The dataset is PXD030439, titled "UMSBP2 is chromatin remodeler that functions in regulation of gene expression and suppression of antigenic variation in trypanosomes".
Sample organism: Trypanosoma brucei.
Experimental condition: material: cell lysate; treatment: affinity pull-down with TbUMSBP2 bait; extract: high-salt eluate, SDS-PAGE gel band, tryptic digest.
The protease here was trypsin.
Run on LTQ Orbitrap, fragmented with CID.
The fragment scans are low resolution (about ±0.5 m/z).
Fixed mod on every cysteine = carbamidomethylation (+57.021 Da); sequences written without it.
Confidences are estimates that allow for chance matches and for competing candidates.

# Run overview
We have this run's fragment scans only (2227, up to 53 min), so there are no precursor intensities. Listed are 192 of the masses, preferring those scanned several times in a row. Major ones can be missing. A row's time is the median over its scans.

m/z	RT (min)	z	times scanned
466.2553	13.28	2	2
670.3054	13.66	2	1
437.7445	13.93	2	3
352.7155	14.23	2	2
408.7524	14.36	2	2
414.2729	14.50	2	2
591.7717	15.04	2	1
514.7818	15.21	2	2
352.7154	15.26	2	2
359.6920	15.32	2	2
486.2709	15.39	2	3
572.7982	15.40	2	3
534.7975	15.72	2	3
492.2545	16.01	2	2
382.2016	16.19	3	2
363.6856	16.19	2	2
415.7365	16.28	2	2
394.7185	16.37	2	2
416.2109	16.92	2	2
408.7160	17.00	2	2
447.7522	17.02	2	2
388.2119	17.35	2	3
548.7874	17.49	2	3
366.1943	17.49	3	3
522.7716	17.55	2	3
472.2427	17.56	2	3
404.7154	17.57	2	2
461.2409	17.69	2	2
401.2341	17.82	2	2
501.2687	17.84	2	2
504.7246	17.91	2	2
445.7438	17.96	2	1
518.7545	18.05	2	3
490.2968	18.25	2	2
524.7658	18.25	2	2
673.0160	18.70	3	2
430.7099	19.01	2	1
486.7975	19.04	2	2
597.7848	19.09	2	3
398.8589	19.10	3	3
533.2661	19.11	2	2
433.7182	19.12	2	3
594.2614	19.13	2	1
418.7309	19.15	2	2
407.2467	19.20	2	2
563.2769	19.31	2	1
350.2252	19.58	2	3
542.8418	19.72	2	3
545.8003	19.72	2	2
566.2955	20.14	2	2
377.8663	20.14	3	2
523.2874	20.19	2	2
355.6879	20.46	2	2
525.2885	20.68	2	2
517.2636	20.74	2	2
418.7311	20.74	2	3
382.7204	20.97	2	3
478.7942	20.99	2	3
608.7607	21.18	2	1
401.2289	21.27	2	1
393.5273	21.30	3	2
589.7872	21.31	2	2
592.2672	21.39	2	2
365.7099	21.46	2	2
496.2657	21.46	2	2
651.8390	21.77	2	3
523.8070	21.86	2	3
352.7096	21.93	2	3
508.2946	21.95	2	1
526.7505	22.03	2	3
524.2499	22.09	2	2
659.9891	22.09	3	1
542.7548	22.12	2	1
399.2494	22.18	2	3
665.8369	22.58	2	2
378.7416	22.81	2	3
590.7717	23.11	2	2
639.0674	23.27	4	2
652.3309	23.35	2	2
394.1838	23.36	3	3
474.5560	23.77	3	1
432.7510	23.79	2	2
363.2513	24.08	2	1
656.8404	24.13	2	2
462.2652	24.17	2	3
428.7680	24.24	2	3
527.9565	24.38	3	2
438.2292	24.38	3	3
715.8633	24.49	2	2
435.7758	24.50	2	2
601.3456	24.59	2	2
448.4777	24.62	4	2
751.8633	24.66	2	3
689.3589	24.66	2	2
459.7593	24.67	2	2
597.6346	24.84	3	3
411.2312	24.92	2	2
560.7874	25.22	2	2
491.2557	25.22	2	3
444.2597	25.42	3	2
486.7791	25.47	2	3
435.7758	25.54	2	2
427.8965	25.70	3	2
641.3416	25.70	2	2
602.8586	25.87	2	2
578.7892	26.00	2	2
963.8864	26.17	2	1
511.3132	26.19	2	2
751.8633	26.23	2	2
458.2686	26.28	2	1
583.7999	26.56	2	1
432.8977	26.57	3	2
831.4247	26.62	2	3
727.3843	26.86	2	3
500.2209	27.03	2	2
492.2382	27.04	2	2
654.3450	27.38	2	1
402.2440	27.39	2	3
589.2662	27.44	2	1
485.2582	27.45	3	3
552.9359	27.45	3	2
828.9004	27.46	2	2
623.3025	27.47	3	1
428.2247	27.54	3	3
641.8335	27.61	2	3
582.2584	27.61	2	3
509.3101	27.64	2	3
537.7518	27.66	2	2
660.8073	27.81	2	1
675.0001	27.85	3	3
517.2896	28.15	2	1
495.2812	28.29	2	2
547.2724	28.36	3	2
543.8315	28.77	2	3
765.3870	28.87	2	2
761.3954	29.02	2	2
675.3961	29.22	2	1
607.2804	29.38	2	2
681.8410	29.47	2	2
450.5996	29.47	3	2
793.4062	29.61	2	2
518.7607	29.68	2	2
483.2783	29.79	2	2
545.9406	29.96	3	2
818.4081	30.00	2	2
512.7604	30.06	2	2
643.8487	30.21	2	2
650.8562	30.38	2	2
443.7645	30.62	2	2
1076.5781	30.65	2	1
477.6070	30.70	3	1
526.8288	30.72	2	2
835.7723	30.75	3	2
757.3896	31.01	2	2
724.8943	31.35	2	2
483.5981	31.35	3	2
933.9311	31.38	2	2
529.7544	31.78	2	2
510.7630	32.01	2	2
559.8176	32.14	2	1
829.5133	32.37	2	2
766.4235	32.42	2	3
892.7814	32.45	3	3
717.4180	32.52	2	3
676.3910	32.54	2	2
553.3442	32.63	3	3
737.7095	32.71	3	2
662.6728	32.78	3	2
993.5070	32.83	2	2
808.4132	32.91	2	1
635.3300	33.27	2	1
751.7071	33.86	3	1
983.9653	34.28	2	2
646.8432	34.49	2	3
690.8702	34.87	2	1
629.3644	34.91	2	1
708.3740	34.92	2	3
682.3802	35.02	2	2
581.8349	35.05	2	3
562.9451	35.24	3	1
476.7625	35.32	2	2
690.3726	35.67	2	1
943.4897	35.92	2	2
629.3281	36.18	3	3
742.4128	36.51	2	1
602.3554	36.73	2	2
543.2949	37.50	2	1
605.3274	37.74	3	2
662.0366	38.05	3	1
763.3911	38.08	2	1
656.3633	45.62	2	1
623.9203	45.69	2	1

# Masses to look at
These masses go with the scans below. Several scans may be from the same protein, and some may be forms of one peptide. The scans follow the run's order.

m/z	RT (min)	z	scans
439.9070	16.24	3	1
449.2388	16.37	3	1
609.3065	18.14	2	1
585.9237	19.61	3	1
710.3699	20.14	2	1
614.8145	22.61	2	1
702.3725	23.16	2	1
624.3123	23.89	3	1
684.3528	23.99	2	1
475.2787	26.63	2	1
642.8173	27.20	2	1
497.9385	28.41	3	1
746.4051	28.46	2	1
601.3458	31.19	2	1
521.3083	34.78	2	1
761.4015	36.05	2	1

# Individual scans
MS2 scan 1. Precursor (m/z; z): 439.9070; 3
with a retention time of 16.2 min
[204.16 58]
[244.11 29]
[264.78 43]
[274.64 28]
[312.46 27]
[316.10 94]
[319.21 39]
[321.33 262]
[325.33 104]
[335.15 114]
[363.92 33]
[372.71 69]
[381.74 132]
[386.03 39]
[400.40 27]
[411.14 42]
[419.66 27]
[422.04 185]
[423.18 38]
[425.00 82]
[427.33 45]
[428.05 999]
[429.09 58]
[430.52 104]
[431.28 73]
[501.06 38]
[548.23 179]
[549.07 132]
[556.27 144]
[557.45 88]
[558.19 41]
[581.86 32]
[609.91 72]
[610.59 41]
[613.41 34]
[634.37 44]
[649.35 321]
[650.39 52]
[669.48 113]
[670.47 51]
Putative peptide: VGKDGVITTQDGK
Est. probability: 99%
Alternatives: none found
Assignments:
[204.16 58] <y2>
[244.11 29] <unknown>
[264.78 43] <unknown>
[274.64 28] <unknown>
[312.46 27] <unknown>
[316.10 94] <unknown>
[319.21 39] <y3>
[321.33 262] <unknown>
[325.33 104] <y6++>
[335.15 114] <b7++>
[363.92 33] <unknown>
[372.71 69] <unknown>
[381.74 132] <y7++>
[386.03 39] <unknown>
[400.40 27] <b4>
[411.14 42] <unknown>
[419.66 27] <unknown>
[422.04 185] <unknown>
[423.18 38] <unknown>
[425.00 82] <unknown>
[427.33 45] <unknown>
[428.05 999] <unknown>
[429.09 58] <unknown>
[430.52 104] <unknown>
[431.28 73] <unknown>
[501.06 38] <unknown>
[548.23 179] <y5>
[549.07 132] <unknown>
[556.27 144] <b6>
[557.45 88] <unknown>
[558.19 41] <unknown>
[581.86 32] <unknown>
[609.91 72] <y12++>
[610.59 41] <unknown>
[613.41 34] <unknown>
[634.37 44] <unknown>
[649.35 321] <y6>
[650.39 52] <y6 13C>
[669.48 113] <b7>
[670.47 51] <b7 13C>

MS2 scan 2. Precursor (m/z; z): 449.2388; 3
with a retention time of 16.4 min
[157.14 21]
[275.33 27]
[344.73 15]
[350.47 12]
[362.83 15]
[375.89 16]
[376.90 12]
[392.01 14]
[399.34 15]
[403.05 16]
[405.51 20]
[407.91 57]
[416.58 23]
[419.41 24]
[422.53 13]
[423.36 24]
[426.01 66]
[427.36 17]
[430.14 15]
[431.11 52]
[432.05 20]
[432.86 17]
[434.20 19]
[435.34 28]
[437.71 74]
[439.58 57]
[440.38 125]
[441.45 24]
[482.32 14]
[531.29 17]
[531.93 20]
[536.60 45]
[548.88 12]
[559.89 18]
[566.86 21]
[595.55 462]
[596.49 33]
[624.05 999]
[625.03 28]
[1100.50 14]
Putative peptide: VGGASEVEVNEKK
Est. probability: 99%
Alternatives: none found
Assignments:
[157.14 21] <b2>
[275.33 27] <y2>
[344.73 15] <unknown>
[350.47 12] <unknown>
[362.83 15] <unknown>
[375.89 16] <unknown>
[376.90 12] <unknown>
[392.01 14] <unknown>
[399.34 15] <unknown>
[403.05 16] <unknown>
[405.51 20] <unknown>
[407.91 57] <unknown>
[416.58 23] <y12+++>
[419.41 24] <unknown>
[422.53 13] <unknown>
[423.36 24] <y7++>
[426.01 66] <unknown>
[427.36 17] <unknown>
[430.14 15] <unknown>
[431.11 52] <unknown>
[432.05 20] <unknown>
[432.86 17] <unknown>
[434.20 19] <unknown>
[435.34 28] <unknown>
[437.71 74] <unknown>
[439.58 57] <unknown>
[440.38 125] <unknown>
[441.45 24] <unknown>
[482.32 14] <unknown>
[531.29 17] <unknown>
[531.93 20] <unknown>
[536.60 45] <b11++>
[548.88 12] <unknown>
[559.89 18] <unknown>
[566.86 21] <y10++>
[595.55 462] <y11++>
[596.49 33] <unknown>
[624.05 999] <y12++>
[625.03 28] <unknown>
[1100.50 14] <unknown>

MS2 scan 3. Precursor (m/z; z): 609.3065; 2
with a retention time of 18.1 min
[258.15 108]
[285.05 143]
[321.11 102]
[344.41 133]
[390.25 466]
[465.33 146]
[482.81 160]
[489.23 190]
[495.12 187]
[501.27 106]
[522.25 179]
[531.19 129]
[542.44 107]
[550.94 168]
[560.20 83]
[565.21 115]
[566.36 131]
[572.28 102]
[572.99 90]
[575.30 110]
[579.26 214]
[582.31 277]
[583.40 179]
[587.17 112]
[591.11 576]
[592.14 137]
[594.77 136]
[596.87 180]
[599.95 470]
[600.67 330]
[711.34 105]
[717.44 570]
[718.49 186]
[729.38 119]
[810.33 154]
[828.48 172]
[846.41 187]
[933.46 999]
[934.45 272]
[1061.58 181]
Putative peptide: VGGASEVEVNEK
Est. probability: 99%
Alternatives: none found
Assignments:
[258.15 108] <y2-H2O>
[285.05 143] <b4>
[321.11 102] <unknown>
[344.41 133] <unknown>
[390.25 466] <y3>
[465.33 146] <unknown>
[482.81 160] <unknown>
[489.23 190] <y4>
[495.12 187] <unknown>
[501.27 106] <b6>
[522.25 179] <unknown>
[531.19 129] <y10++>
[542.44 107] <unknown>
[550.94 168] <unknown>
[560.20 83] <unknown>
[565.21 115] <unknown>
[566.36 131] <unknown>
[572.28 102] <unknown>
[572.99 90] <unknown>
[575.30 110] <unknown>
[579.26 214] <unknown>
[582.31 277] <b7-H2O>
[583.40 179] <unknown>
[587.17 112] <unknown>
[591.11 576] <unknown>
[592.14 137] <unknown>
[594.77 136] <unknown>
[596.87 180] <unknown>
[599.95 470] <parent-H2O++>
[600.67 330] <unknown>
[711.34 105] <b8-H2O>
[717.44 570] <y6>
[718.49 186] <y6 13C>
[729.38 119] <b8>
[810.33 154] <b9-H2O>
[828.48 172] <b9>
[846.41 187] <y7>
[933.46 999] <y8>
[934.45 272] <y8 13C>
[1061.58 181] <y10>

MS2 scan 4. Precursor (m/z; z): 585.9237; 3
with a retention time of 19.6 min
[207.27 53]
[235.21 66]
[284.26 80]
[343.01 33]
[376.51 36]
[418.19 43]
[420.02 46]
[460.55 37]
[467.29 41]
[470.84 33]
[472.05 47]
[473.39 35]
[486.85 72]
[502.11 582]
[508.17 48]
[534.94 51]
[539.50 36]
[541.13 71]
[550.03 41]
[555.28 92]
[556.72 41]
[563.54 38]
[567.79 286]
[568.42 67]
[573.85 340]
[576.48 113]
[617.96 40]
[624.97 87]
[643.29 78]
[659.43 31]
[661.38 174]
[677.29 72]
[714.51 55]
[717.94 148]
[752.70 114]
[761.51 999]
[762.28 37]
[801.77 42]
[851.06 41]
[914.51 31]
Putative peptide: AYSISTHTEEEGM[Oxidation]ER
Est. probability: 90%
Alternatives: none found
Assignments:
[207.27 53] <unknown>
[235.21 66] <b2>
[284.26 80] <unknown>
[343.01 33] <unknown>
[376.51 36] <unknown>
[418.19 43] <unknown>
[420.02 46] <unknown>
[460.55 37] <unknown>
[467.29 41] <unknown>
[470.84 33] <unknown>
[472.05 47] <unknown>
[473.39 35] <unknown>
[486.85 72] <unknown>
[502.11 582] <y13-H2O+++>
[508.17 48] <unknown>
[534.94 51] <unknown>
[539.50 36] <unknown>
[541.13 71] <unknown>
[550.03 41] <unknown>
[555.28 92] <unknown>
[556.72 41] <unknown>
[563.54 38] <unknown>
[567.79 286] <unknown>
[568.42 67] <unknown>
[573.85 340] <unknown>
[576.48 113] <unknown>
[617.96 40] <y10++>
[624.97 87] <b11++>
[643.29 78] <unknown>
[659.43 31] <unknown>
[661.38 174] <y11++>
[677.29 72] <unknown>
[714.51 55] <unknown>
[717.94 148] <y12++ or b13-H2O++>
[752.70 114] <y13-H2O++ or y13-NH3++>
[761.51 999] <y13++>
[762.28 37] <unknown>
[801.77 42] <unknown>
[851.06 41] <unknown>
[914.51 31] <unknown>

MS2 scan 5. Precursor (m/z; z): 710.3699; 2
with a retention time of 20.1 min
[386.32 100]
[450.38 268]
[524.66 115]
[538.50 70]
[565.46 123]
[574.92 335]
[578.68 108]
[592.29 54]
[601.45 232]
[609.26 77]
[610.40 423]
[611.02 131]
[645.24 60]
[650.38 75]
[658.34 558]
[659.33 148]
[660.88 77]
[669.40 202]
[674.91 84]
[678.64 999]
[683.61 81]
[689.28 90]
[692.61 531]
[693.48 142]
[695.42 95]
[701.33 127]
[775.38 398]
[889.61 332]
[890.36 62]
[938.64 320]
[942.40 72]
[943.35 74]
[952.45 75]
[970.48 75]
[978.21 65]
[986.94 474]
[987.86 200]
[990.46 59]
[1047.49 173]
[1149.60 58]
Putative peptide: SIATGTNPIDM[Oxidation]KR
Est. probability: 99%
Alternatives: none found
Assignments:
[386.32 100] <unknown>
[450.38 268] <y3>
[524.66 115] <y9++>
[538.50 70] <unknown>
[565.46 123] <y4>
[574.92 335] <y10++>
[578.68 108] <unknown>
[592.29 54] <unknown>
[601.45 232] <y11-H2O++>
[609.26 77] <unknown>
[610.40 423] <y11++>
[611.02 131] <unknown>
[645.24 60] <b7>
[650.38 75] <unknown>
[658.34 558] <unknown>
[659.33 148] <unknown>
[660.88 77] <unknown>
[669.40 202] <unknown>
[674.91 84] <unknown>
[678.64 999] <y5>
[683.61 81] <unknown>
[689.28 90] <unknown>
[692.61 531] <unknown>
[693.48 142] <unknown>
[695.42 95] <unknown>
[701.33 127] <parent-H2O++>
[775.38 398] <y6>
[889.61 332] <y7>
[890.36 62] <unknown>
[938.64 320] <unknown>
[942.40 72] <unknown>
[943.35 74] <unknown>
[952.45 75] <b10-H2O>
[970.48 75] <b10>
[978.21 65] <unknown>
[986.94 474] <unknown>
[987.86 200] <unknown>
[990.46 59] <y8>
[1047.49 173] <y9>
[1149.60 58] <unknown>

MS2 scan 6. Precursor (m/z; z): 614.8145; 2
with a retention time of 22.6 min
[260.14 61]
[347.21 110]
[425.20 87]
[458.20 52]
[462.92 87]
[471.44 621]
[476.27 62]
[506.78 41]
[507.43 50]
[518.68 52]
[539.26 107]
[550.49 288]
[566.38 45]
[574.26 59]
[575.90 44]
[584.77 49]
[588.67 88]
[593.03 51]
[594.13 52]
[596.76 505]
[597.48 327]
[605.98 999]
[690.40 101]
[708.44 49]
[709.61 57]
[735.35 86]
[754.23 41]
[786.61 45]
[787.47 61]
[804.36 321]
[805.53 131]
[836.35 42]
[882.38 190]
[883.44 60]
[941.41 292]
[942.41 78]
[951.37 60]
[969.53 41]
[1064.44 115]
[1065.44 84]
Putative peptide: [Acetyl]-SSAHNTLESIK
Est. probability: 99%
Alternatives: none found
Assignments:
[260.14 61] <unknown>
[347.21 110] <y3>
[425.20 87] <b4>
[458.20 52] <y4-H2O>
[462.92 87] <unknown>
[471.44 621] <y8++>
[476.27 62] <y4>
[506.78 41] <y9++>
[507.43 50] <unknown>
[518.68 52] <unknown>
[539.26 107] <b5>
[550.49 288] <y10++>
[566.38 45] <unknown>
[574.26 59] <unknown>
[575.90 44] <unknown>
[584.77 49] <unknown>
[588.67 88] <unknown>
[593.03 51] <unknown>
[594.13 52] <unknown>
[596.76 505] <unknown>
[597.48 327] <unknown>
[605.98 999] <parent-H2O++>
[690.40 101] <y6>
[708.44 49] <unknown>
[709.61 57] <unknown>
[735.35 86] <b7-H2O>
[754.23 41] <unknown>
[786.61 45] <unknown>
[787.47 61] <y7-NH3>
[804.36 321] <y7>
[805.53 131] <y7 13C>
[836.35 42] <unknown>
[882.38 190] <b8>
[883.44 60] <b8 13C>
[941.41 292] <y8>
[942.41 78] <y8 13C>
[951.37 60] <b9-H2O>
[969.53 41] <b9>
[1064.44 115] <b10-H2O>
[1065.44 84] <unknown>

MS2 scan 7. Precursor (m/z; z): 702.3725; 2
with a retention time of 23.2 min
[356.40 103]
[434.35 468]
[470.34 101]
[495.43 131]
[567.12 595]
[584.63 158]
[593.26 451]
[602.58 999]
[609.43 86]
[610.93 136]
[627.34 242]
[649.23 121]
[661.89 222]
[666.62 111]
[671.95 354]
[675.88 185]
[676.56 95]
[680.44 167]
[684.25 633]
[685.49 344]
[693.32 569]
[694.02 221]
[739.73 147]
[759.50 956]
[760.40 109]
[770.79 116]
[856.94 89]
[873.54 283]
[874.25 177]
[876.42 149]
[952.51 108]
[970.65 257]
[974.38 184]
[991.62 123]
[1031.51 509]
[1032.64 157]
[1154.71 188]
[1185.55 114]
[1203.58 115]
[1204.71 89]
Compared with scan 5, this peptide measures about 15.99 Da lighter. Shared peaks include that scan's b10. Moved by the same mass: scan 5's y3 to 434.35, y6 to 759.50, y7 to 873.54, y8 to 974.38, y9 to 1031.51.
Putative peptide: SIATGTNPIDMKR
Est. probability: 99%
Alternatives: none found
Assignments:
[356.40 103] <unknown>
[434.35 468] <y3>
[470.34 101] <unknown>
[495.43 131] <unknown>
[567.12 595] <y10++>
[584.63 158] <unknown>
[593.26 451] <unknown>
[602.58 999] <y11++>
[609.43 86] <unknown>
[610.93 136] <unknown>
[627.34 242] <b7-H2O>
[649.23 121] <unknown>
[661.89 222] <unknown>
[666.62 111] <unknown>
[671.95 354] <unknown>
[675.88 185] <unknown>
[676.56 95] <unknown>
[680.44 167] <unknown>
[684.25 633] <unknown>
[685.49 344] <unknown>
[693.32 569] <parent-H2O++>
[694.02 221] <unknown>
[739.73 147] <unknown>
[759.50 956] <y6>
[760.40 109] <y6 13C>
[770.79 116] <unknown>
[856.94 89] <unknown>
[873.54 283] <y7>
[874.25 177] <unknown>
[876.42 149] <unknown>
[952.51 108] <b10-H2O>
[970.65 257] <b10>
[974.38 184] <y8>
[991.62 123] <unknown>
[1031.51 509] <y9>
[1032.64 157] <y9 13C>
[1154.71 188] <unknown>
[1185.55 114] <unknown>
[1203.58 115] <y11>
[1204.71 89] <y11 13C>

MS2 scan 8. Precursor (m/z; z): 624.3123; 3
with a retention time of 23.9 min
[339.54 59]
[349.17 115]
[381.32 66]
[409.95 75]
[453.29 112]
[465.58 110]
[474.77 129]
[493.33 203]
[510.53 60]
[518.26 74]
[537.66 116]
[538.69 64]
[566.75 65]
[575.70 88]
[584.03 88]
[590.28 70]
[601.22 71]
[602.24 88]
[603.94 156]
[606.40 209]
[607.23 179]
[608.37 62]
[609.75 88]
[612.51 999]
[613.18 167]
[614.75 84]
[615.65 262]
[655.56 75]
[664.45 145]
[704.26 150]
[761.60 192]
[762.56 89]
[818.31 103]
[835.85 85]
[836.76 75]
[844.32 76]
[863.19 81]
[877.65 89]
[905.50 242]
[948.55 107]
Putative peptide: EATEITHIASGGGGLQSDK
Est. probability: 99%
Alternatives: none found
Assignments:
[339.54 59] <unknown>
[349.17 115] <y3>
[381.32 66] <y8++>
[409.95 75] <unknown>
[453.29 112] <y10++>
[465.58 110] <unknown>
[474.77 129] <b9-H2O++>
[493.33 203] <unknown>
[510.53 60] <unknown>
[518.26 74] <unknown>
[537.66 116] <unknown>
[538.69 64] <unknown>
[566.75 65] <unknown>
[575.70 88] <unknown>
[584.03 88] <unknown>
[590.28 70] <y5>
[601.22 71] <unknown>
[602.24 88] <unknown>
[603.94 156] <b13-H2O++>
[606.40 209] <unknown>
[607.23 179] <unknown>
[608.37 62] <unknown>
[609.75 88] <unknown>
[612.51 999] <b13++>
[613.18 167] <unknown>
[614.75 84] <unknown>
[615.65 262] <unknown>
[655.56 75] <y14-H2O++>
[664.45 145] <y14++>
[704.26 150] <y7>
[761.60 192] <y8 or b16++>
[762.56 89] <unknown>
[818.31 103] <y9>
[835.85 85] <y17++>
[836.76 75] <unknown>
[844.32 76] <unknown>
[863.19 81] <b18++>
[877.65 89] <unknown>
[905.50 242] <y10>
[948.55 107] <unknown>

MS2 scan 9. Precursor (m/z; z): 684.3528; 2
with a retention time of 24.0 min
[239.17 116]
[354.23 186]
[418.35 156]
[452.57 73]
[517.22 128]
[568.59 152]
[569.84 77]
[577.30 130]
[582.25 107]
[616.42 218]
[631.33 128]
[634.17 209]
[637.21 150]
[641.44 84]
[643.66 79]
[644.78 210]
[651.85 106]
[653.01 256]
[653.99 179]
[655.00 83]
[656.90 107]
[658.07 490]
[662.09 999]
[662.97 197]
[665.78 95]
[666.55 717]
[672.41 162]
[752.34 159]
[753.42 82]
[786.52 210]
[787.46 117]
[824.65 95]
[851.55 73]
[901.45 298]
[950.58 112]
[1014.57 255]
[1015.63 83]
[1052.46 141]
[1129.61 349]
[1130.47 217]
Putative peptide: THDIDAVVVGADR
Est. probability: 99%
Alternatives: none found
Assignments:
[239.17 116] <b2>
[354.23 186] <b3>
[418.35 156] <y4>
[452.57 73] <unknown>
[517.22 128] <y5>
[568.59 152] <unknown>
[569.84 77] <unknown>
[577.30 130] <unknown>
[582.25 107] <b5>
[616.42 218] <y6>
[631.33 128] <unknown>
[634.17 209] <y12++>
[637.21 150] <unknown>
[641.44 84] <unknown>
[643.66 79] <unknown>
[644.78 210] <unknown>
[651.85 106] <unknown>
[653.01 256] <unknown>
[653.99 179] <unknown>
[655.00 83] <unknown>
[656.90 107] <unknown>
[658.07 490] <unknown>
[662.09 999] <unknown>
[662.97 197] <unknown>
[665.78 95] <unknown>
[666.55 717] <unknown>
[672.41 162] <unknown>
[752.34 159] <b7>
[753.42 82] <b7 13C>
[786.52 210] <y8>
[787.46 117] <y8 13C>
[824.65 95] <unknown>
[851.55 73] <b8>
[901.45 298] <y9>
[950.58 112] <b9>
[1014.57 255] <y10>
[1015.63 83] <y10 13C>
[1052.46 141] <unknown>
[1129.61 349] <y11>
[1130.47 217] <y11 13C>

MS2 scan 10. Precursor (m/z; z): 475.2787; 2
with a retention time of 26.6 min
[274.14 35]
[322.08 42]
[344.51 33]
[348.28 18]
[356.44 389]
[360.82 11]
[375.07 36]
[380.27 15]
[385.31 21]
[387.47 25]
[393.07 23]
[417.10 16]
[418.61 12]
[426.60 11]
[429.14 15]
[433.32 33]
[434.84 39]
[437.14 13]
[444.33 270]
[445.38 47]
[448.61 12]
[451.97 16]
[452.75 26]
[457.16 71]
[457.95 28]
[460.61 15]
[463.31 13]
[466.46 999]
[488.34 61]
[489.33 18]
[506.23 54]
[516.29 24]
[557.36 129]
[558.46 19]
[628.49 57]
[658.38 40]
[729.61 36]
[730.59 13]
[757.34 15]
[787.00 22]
Putative peptide: YGTALGIVR
Est. probability: 99%
Alternatives: none found
Assignments:
[274.14 35] <y2>
[322.08 42] <b3>
[344.51 33] <unknown>
[348.28 18] <unknown>
[356.44 389] <y7-H2O++>
[360.82 11] <unknown>
[375.07 36] <b4-H2O>
[380.27 15] <unknown>
[385.31 21] <unknown>
[387.47 25] <unknown>
[393.07 23] <b4>
[417.10 16] <unknown>
[418.61 12] <unknown>
[426.60 11] <unknown>
[429.14 15] <unknown>
[433.32 33] <unknown>
[434.84 39] <unknown>
[437.14 13] <unknown>
[444.33 270] <y4>
[445.38 47] <y4 13C>
[448.61 12] <unknown>
[451.97 16] <unknown>
[452.75 26] <unknown>
[457.16 71] <unknown>
[457.95 28] <unknown>
[460.61 15] <unknown>
[463.31 13] <unknown>
[466.46 999] <parent-H2O++>
[488.34 61] <b5-H2O>
[489.33 18] <b5-H2O 13C>
[506.23 54] <b5>
[516.29 24] <unknown>
[557.36 129] <y5>
[558.46 19] <y5 13C>
[628.49 57] <y6>
[658.38 40] <b7-H2O>
[729.61 36] <y7>
[730.59 13] <y7 13C>
[757.34 15] <unknown>
[787.00 22] <unknown>

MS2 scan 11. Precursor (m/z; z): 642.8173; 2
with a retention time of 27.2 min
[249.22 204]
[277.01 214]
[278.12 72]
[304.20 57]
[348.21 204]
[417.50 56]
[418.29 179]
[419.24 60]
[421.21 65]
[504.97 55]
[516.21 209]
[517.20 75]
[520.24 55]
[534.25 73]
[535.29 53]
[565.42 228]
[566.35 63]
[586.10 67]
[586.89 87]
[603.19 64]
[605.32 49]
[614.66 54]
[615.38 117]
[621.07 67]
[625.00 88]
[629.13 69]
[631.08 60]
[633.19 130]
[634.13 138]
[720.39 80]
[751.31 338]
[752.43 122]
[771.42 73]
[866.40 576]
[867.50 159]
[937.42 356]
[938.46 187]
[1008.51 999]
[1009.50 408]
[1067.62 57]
Putative peptide: IYAADVSFNER
Est. probability: 99%
Alternatives: none found
Assignments:
[249.22 204] <a2>
[277.01 214] <b2>
[278.12 72] <unknown>
[304.20 57] <y2>
[348.21 204] <b3>
[417.50 56] <unknown>
[418.29 179] <y3>
[419.24 60] <b4>
[421.21 65] <unknown>
[504.97 55] <y9++>
[516.21 209] <b5-H2O>
[517.20 75] <b5-H2O 13C>
[520.24 55] <unknown>
[534.25 73] <b5>
[535.29 53] <unknown>
[565.42 228] <y4>
[566.35 63] <y4 13C>
[586.10 67] <unknown>
[586.89 87] <unknown>
[603.19 64] <unknown>
[605.32 49] <a6>
[614.66 54] <unknown>
[615.38 117] <b6-H2O>
[621.07 67] <unknown>
[625.00 88] <unknown>
[629.13 69] <unknown>
[631.08 60] <unknown>
[633.19 130] <b6>
[634.13 138] <parent-H2O++>
[720.39 80] <b7>
[751.31 338] <y6>
[752.43 122] <y6 13C>
[771.42 73] <unknown>
[866.40 576] <y7>
[867.50 159] <unknown>
[937.42 356] <y8>
[938.46 187] <y8 13C>
[1008.51 999] <y9>
[1009.50 408] <y9 13C>
[1067.62 57] <unknown>

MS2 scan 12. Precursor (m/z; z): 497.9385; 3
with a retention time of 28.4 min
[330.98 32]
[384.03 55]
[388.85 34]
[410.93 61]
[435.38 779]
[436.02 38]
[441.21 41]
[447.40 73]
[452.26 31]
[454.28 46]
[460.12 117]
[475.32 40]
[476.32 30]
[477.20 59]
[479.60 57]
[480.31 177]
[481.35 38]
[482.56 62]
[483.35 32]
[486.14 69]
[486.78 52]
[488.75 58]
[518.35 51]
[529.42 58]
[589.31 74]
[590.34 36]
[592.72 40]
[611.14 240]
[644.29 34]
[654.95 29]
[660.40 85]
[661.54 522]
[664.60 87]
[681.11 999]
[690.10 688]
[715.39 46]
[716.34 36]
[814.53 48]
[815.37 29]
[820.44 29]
Putative peptide: IGTYNLAVAAAYHK
Est. probability: 99%
Alternatives: none found
Assignments:
[330.98 32] <unknown>
[384.03 55] <unknown>
[388.85 34] <unknown>
[410.93 61] <unknown>
[435.38 779] <b4>
[436.02 38] <unknown>
[441.21 41] <unknown>
[447.40 73] <y3>
[452.26 31] <unknown>
[454.28 46] <unknown>
[460.12 117] <unknown>
[475.32 40] <unknown>
[476.32 30] <unknown>
[477.20 59] <unknown>
[479.60 57] <unknown>
[480.31 177] <unknown>
[481.35 38] <unknown>
[482.56 62] <unknown>
[483.35 32] <unknown>
[486.14 69] <unknown>
[486.78 52] <unknown>
[488.75 58] <unknown>
[518.35 51] <y4>
[529.42 58] <y10++>
[589.31 74] <y5>
[590.34 36] <y5 13C>
[592.72 40] <unknown>
[611.14 240] <y11++>
[644.29 34] <unknown>
[654.95 29] <unknown>
[660.40 85] <y6>
[661.54 522] <y12++>
[664.60 87] <b13-H2O++>
[681.11 999] <y13-H2O++>
[690.10 688] <y13++>
[715.39 46] <unknown>
[716.34 36] <unknown>
[814.53 48] <unknown>
[815.37 29] <unknown>
[820.44 29] <unknown>

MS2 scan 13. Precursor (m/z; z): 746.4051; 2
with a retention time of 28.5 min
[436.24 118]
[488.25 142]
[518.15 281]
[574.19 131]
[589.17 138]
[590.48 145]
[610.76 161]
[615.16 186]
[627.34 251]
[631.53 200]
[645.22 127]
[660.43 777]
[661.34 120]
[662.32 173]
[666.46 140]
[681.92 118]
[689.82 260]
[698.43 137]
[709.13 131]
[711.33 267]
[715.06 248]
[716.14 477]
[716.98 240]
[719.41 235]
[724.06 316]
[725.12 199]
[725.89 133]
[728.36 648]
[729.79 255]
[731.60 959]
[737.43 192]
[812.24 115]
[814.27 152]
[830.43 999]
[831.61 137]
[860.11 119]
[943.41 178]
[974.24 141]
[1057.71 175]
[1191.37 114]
Same neutral mass as scan 12, at another charge and at about the same time. Shared peaks include scan 12's y4, y5, y6, y11++ and y13++.
Putative peptide: IGTYNLAVAAAYHK
Est. probability: 99%
Alternatives: none found
Assignments:
[436.24 118] <unknown>
[488.25 142] <unknown>
[518.15 281] <y4>
[574.19 131] <unknown>
[589.17 138] <y5>
[590.48 145] <unknown>
[610.76 161] <y11++>
[615.16 186] <unknown>
[627.34 251] <unknown>
[631.53 200] <unknown>
[645.22 127] <b6-NH3>
[660.43 777] <y6>
[661.34 120] <y6 13C>
[662.32 173] <b6>
[666.46 140] <unknown>
[681.92 118] <unknown>
[689.82 260] <y13++>
[698.43 137] <unknown>
[709.13 131] <unknown>
[711.33 267] <unknown>
[715.06 248] <unknown>
[716.14 477] <unknown>
[716.98 240] <unknown>
[719.41 235] <unknown>
[724.06 316] <unknown>
[725.12 199] <unknown>
[725.89 133] <unknown>
[728.36 648] <unknown>
[729.79 255] <unknown>
[731.60 959] <unknown>
[737.43 192] <parent-H2O++>
[812.24 115] <unknown>
[814.27 152] <unknown>
[830.43 999] <y8>
[831.61 137] <y8 13C>
[860.11 119] <unknown>
[943.41 178] <y9>
[974.24 141] <unknown>
[1057.71 175] <y10>
[1191.37 114] <unknown>

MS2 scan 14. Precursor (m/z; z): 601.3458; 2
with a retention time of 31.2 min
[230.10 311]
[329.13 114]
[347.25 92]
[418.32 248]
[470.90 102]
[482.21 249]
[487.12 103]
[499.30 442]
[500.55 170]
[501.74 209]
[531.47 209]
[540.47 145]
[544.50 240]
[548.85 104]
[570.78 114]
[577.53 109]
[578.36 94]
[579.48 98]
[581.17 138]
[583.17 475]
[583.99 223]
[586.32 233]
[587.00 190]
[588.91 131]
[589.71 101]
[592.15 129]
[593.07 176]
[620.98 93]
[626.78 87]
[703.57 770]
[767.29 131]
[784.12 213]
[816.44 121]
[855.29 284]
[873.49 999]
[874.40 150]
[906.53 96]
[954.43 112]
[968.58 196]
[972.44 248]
Putative peptide: DNVGLTAIALSK
Est. probability: 99%
Alternatives: none found
Assignments:
[230.10 311] <b2>
[329.13 114] <b3>
[347.25 92] <y3>
[418.32 248] <y4>
[470.90 102] <unknown>
[482.21 249] <b5-NH3>
[487.12 103] <y10++>
[499.30 442] <b5>
[500.55 170] <unknown>
[501.74 209] <unknown>
[531.47 209] <y5>
[540.47 145] <unknown>
[544.50 240] <unknown>
[548.85 104] <unknown>
[570.78 114] <unknown>
[577.53 109] <unknown>
[578.36 94] <unknown>
[579.48 98] <unknown>
[581.17 138] <unknown>
[583.17 475] <unknown>
[583.99 223] <unknown>
[586.32 233] <unknown>
[587.00 190] <unknown>
[588.91 131] <unknown>
[589.71 101] <unknown>
[592.15 129] <unknown>
[593.07 176] <unknown>
[620.98 93] <unknown>
[626.78 87] <unknown>
[703.57 770] <y7>
[767.29 131] <unknown>
[784.12 213] <unknown>
[816.44 121] <y8>
[855.29 284] <b9>
[873.49 999] <y9>
[874.40 150] <y9 13C>
[906.53 96] <unknown>
[954.43 112] <unknown>
[968.58 196] <b10>
[972.44 248] <y10>

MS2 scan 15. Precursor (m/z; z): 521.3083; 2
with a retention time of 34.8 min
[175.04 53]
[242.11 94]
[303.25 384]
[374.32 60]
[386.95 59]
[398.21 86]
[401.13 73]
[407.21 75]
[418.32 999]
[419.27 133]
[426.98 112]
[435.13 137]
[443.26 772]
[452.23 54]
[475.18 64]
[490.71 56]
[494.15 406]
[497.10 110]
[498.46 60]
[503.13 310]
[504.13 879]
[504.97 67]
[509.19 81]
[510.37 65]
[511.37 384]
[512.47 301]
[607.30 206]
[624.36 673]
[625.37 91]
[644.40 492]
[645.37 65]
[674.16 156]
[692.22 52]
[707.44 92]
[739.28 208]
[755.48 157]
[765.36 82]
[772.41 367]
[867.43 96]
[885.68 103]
Putative peptide: GVLQLLDQR
Est. probability: 99%
Alternatives: none found
Assignments:
[175.04 53] <y1>
[242.11 94] <a3>
[303.25 384] <y2>
[374.32 60] <unknown>
[386.95 59] <y6++>
[398.21 86] <b4>
[401.13 73] <y3-NH3>
[407.21 75] <unknown>
[418.32 999] <y3>
[419.27 133] <y3 13C>
[426.98 112] <unknown>
[435.13 137] <unknown>
[443.26 772] <y7++>
[452.23 54] <unknown>
[475.18 64] <unknown>
[490.71 56] <unknown>
[494.15 406] <unknown>
[497.10 110] <unknown>
[498.46 60] <unknown>
[503.13 310] <unknown>
[504.13 879] <unknown>
[504.97 67] <unknown>
[509.19 81] <unknown>
[510.37 65] <unknown>
[511.37 384] <b5>
[512.47 301] <unknown>
[607.30 206] <b6-NH3>
[624.36 673] <b6>
[625.37 91] <b6 13C>
[644.40 492] <y5>
[645.37 65] <y5 13C>
[674.16 156] <unknown>
[692.22 52] <unknown>
[707.44 92] <unknown>
[739.28 208] <b7>
[755.48 157] <y6-NH3>
[765.36 82] <unknown>
[772.41 367] <y6>
[867.43 96] <b8>
[885.68 103] <y7>

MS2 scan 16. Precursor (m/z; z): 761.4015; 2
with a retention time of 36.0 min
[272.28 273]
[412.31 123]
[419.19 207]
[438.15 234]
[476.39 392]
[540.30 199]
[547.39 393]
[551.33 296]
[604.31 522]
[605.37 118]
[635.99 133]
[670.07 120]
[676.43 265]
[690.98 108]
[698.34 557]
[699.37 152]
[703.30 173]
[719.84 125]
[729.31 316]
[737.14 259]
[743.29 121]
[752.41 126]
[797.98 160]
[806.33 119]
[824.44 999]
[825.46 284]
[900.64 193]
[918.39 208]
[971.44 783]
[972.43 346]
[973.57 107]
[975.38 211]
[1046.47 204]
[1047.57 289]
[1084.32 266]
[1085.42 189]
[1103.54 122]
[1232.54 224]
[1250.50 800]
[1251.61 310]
Putative peptide: LGPVALFGYGAGM[Oxidation]PR
Est. probability: 99%
Alternatives: none found
Assignments:
[272.28 273] <y2>
[412.31 123] <unknown>
[419.19 207] <y3>
[438.15 234] <b5>
[476.39 392] <y4>
[540.30 199] <unknown>
[547.39 393] <y5>
[551.33 296] <b6>
[604.31 522] <y6>
[605.37 118] <y6 13C>
[635.99 133] <unknown>
[670.07 120] <unknown>
[676.43 265] <y13++>
[690.98 108] <unknown>
[698.34 557] <b7>
[699.37 152] <b7 13C>
[703.30 173] <unknown>
[719.84 125] <unknown>
[729.31 316] <unknown>
[737.14 259] <unknown>
[743.29 121] <unknown>
[752.41 126] <parent-H2O++>
[797.98 160] <unknown>
[806.33 119] <unknown>
[824.44 999] <y8>
[825.46 284] <y8 13C>
[900.64 193] <unknown>
[918.39 208] <b9>
[971.44 783] <y9>
[972.43 346] <y9 13C>
[973.57 107] <unknown>
[975.38 211] <b10>
[1046.47 204] <b11>
[1047.57 289] <unknown>
[1084.32 266] <y10>
[1085.42 189] <y10 13C>
[1103.54 122] <b12>
[1232.54 224] <b13-H2O>
[1250.50 800] <b13>
[1251.61 310] <b13 13C>

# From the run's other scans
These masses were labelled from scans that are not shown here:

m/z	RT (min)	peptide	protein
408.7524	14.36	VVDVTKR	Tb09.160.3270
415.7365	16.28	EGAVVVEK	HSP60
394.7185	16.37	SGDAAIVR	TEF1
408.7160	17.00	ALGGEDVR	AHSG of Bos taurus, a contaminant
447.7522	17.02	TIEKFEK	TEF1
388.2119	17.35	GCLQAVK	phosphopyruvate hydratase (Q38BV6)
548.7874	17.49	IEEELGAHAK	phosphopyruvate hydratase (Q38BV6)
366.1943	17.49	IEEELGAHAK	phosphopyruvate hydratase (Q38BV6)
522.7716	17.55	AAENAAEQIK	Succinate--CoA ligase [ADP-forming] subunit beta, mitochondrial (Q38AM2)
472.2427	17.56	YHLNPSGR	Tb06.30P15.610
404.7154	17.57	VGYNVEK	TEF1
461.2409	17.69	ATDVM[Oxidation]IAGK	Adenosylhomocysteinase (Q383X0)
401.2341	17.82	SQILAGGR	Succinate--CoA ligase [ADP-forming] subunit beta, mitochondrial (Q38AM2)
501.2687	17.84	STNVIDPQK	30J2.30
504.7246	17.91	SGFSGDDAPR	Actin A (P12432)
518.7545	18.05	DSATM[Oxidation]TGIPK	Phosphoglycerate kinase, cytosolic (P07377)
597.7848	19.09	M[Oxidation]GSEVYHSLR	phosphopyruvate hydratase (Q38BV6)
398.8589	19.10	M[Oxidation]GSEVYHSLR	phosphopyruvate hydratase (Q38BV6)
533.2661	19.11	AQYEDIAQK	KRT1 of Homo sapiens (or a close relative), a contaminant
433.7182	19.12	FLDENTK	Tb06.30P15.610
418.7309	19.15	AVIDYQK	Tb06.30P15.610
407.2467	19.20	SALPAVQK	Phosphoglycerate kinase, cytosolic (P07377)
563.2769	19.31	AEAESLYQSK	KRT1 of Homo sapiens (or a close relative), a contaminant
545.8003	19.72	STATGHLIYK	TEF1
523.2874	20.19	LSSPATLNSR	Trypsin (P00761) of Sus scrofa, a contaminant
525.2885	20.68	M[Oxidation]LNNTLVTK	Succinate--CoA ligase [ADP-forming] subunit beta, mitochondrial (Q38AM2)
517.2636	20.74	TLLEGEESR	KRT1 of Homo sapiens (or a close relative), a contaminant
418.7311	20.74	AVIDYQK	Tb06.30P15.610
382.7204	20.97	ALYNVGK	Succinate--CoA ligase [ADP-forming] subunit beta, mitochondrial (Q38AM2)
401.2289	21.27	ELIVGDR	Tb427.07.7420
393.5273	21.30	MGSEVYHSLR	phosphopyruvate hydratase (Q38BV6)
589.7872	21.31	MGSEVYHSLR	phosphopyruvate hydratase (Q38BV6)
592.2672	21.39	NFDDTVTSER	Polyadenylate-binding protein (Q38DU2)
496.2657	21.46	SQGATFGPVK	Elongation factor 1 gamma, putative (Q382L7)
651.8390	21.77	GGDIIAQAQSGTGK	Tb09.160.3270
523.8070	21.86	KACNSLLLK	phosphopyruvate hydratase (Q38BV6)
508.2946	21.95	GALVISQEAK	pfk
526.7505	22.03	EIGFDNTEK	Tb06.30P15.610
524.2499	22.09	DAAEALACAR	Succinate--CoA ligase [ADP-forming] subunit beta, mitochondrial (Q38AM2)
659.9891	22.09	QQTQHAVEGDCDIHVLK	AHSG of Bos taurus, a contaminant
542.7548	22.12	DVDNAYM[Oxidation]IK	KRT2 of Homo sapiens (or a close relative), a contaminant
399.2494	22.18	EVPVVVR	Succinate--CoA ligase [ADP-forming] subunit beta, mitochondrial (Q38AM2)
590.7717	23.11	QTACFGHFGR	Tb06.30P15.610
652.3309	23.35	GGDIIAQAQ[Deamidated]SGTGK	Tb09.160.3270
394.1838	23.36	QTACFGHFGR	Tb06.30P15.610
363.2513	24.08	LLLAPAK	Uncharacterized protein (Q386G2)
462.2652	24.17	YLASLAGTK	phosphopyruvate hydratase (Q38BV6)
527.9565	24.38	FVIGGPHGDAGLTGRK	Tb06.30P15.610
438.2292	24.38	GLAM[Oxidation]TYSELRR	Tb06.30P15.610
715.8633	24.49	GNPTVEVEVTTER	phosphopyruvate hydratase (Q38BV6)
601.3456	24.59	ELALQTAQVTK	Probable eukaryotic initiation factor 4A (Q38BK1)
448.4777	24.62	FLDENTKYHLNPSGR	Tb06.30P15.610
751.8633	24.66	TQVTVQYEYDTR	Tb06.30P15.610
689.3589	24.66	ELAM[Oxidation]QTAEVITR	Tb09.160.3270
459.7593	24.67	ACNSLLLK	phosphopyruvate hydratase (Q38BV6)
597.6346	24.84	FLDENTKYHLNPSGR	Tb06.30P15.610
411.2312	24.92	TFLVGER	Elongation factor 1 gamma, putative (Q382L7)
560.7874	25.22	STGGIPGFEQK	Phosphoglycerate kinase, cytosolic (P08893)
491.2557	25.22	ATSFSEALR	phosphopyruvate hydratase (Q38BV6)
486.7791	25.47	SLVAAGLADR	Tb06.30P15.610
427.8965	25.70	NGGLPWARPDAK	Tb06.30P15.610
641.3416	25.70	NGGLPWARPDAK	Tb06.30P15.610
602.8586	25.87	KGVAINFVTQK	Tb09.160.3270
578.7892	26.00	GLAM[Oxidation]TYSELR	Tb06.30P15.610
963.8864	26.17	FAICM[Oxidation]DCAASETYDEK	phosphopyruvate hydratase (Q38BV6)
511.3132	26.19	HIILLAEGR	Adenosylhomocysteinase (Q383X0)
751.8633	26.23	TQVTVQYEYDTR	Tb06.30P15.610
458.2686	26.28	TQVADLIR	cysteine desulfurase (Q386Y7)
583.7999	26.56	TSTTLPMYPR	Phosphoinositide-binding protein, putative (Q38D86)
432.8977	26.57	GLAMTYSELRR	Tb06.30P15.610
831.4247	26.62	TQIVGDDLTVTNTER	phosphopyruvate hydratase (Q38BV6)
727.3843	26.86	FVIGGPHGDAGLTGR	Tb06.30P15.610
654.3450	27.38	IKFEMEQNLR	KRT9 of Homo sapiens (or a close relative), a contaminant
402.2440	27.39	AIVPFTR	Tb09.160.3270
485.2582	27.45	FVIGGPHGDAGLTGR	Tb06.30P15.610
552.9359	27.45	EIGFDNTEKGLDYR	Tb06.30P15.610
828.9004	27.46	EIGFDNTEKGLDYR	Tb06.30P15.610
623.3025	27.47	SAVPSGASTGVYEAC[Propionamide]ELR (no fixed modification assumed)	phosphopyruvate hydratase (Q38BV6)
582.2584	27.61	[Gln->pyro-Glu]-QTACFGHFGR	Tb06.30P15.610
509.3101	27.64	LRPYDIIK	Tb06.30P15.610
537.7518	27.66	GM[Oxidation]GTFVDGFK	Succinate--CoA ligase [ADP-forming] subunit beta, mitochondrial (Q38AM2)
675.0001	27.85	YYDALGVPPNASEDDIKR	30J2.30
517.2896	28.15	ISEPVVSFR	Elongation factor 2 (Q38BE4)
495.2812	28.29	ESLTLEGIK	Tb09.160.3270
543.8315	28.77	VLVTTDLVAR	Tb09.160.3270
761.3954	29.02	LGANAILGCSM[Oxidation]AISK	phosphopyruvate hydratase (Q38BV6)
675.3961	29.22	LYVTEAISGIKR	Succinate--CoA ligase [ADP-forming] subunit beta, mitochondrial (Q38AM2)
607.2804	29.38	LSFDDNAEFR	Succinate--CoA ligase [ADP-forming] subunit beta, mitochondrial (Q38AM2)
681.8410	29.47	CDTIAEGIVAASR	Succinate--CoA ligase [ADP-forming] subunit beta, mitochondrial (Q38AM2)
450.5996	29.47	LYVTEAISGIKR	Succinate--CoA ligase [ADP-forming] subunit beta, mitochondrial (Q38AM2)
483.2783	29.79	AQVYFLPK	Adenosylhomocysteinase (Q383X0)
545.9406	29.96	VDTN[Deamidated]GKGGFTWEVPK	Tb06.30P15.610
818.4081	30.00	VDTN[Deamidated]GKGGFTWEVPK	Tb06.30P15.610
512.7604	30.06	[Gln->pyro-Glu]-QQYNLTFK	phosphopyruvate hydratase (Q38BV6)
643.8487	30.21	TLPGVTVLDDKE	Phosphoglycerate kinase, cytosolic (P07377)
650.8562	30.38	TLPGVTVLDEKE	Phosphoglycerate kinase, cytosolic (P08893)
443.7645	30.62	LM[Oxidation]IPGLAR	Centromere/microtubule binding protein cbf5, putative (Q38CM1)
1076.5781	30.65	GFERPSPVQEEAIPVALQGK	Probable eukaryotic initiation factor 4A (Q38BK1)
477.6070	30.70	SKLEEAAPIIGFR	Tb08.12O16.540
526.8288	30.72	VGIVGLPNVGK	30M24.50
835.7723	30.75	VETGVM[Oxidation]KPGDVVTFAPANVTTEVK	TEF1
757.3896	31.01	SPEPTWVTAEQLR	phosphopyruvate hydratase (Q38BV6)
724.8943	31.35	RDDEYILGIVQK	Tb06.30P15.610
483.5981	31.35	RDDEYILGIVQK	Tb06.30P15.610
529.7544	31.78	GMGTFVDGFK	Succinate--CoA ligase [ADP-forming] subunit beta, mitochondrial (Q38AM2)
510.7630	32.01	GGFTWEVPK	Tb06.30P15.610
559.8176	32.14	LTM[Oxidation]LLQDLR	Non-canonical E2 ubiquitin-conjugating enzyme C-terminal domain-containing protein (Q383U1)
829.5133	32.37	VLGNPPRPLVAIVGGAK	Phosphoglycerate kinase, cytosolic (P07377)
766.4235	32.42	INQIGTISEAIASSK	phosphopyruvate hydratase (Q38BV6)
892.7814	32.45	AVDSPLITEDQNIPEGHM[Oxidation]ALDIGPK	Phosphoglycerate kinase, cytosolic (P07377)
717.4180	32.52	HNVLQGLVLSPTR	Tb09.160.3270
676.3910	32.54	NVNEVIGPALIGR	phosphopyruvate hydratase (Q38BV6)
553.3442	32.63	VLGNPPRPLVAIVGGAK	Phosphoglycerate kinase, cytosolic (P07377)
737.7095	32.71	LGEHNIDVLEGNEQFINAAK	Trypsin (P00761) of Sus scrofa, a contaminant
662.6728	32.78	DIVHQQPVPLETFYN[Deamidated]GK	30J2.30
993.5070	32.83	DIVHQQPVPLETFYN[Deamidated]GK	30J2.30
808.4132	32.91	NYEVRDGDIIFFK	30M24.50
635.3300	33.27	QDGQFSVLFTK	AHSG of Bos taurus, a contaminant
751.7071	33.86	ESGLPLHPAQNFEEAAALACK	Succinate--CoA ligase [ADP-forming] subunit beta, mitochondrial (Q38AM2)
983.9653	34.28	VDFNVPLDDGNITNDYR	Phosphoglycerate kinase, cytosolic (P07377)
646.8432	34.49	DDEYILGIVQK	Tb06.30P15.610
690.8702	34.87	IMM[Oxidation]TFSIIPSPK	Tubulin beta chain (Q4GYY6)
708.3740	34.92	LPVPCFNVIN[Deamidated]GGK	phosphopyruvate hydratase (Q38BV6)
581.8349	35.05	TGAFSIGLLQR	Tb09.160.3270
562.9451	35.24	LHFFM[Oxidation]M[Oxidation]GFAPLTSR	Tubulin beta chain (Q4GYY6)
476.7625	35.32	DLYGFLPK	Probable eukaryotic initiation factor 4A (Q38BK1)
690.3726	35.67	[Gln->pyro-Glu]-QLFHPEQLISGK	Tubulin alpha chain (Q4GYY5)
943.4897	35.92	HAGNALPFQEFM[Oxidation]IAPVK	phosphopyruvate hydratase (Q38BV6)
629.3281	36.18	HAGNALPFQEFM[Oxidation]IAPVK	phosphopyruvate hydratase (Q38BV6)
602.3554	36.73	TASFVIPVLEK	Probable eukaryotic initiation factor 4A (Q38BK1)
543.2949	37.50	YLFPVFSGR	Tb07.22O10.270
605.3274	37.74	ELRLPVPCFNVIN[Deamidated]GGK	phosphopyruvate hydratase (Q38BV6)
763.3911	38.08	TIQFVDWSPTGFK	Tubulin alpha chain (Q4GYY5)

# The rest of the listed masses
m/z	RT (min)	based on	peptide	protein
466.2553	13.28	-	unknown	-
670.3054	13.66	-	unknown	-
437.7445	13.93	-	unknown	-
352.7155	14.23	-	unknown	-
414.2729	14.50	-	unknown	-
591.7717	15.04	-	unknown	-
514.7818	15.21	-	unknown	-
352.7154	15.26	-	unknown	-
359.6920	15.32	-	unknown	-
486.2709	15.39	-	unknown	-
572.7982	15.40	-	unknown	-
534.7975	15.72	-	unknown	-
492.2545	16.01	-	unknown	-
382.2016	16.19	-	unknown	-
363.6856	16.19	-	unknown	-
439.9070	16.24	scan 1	VGKDGVITTQDGK	HSP60
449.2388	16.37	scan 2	VGGASEVEVNEKK	HSP60
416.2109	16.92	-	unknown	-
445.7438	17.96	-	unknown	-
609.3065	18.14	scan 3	VGGASEVEVNEK	HSP60
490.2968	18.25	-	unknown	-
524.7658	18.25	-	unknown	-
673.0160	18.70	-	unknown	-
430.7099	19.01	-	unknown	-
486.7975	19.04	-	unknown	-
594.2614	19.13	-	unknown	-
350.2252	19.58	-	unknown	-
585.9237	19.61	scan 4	AYSISTHTEEEGM[Oxidation]ER	Tb08.26N11.490
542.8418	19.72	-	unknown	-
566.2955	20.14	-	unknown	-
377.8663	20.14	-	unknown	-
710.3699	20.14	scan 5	SIATGTNPIDM[Oxidation]KR	HSP60
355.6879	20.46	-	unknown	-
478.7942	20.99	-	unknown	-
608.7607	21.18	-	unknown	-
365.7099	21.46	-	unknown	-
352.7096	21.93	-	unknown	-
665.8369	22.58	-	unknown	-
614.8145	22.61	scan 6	[Acetyl]-SSAHNTLESIK	Tb11.01.2780
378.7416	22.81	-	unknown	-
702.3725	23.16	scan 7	SIATGTNPIDMKR	HSP60
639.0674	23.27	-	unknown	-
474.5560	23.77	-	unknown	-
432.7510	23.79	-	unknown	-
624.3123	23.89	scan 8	EATEITHIASGGGGLQSDK	Tb11.01.2780
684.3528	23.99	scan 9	THDIDAVVVGADR	Tb11.01.2780
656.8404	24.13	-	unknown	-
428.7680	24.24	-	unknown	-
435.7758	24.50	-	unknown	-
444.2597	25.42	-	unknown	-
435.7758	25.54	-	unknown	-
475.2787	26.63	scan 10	YGTALGIVR	Tb11.01.2780
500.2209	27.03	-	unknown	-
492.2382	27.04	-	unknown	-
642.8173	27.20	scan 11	IYAADVSFNER	Tb11.01.2780
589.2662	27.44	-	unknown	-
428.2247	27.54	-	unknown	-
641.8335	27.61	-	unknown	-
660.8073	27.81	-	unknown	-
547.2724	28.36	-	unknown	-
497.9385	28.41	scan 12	IGTYNLAVAAAYHK	Tb11.01.2780
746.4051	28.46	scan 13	IGTYNLAVAAAYHK	Tb11.01.2780
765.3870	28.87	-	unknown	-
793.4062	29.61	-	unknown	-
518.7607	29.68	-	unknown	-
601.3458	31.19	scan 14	DNVGLTAIALSK	Tb08.26N11.490
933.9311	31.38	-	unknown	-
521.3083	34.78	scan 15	GVLQLLDQR	Tb11.01.2780
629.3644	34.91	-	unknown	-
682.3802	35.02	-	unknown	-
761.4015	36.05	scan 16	LGPVALFGYGAGM[Oxidation]PR	Tb08.26N11.490
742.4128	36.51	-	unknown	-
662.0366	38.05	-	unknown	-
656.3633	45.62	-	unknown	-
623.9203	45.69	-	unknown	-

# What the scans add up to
- Scans 1, 2, 3, 5 and 7: 4 peptides of Chaperonin HSP60, mitochondrial (HSP60, Q37683). These scans cover residues 113-125, 176-188 and 391-403 of its 562 residues.
- Scans 4, 14 and 16: 3 peptides of Arginase, putative (Tb08.26N11.490, Q581Y0). These scans cover residues 23-37, 279-290 and 299-313 of its 331 residues.
- Scans 6, 8, 9, 10, 11, 12, 13 and 15: 7 peptides of Methylthioribose-1-phosphate isomerase (Tb11.01.2780, Q383H9). These scans cover residues 2-12, 16-24, 141-151, 185-193, 244-256, 267-280 and 308-326 of its 386 residues.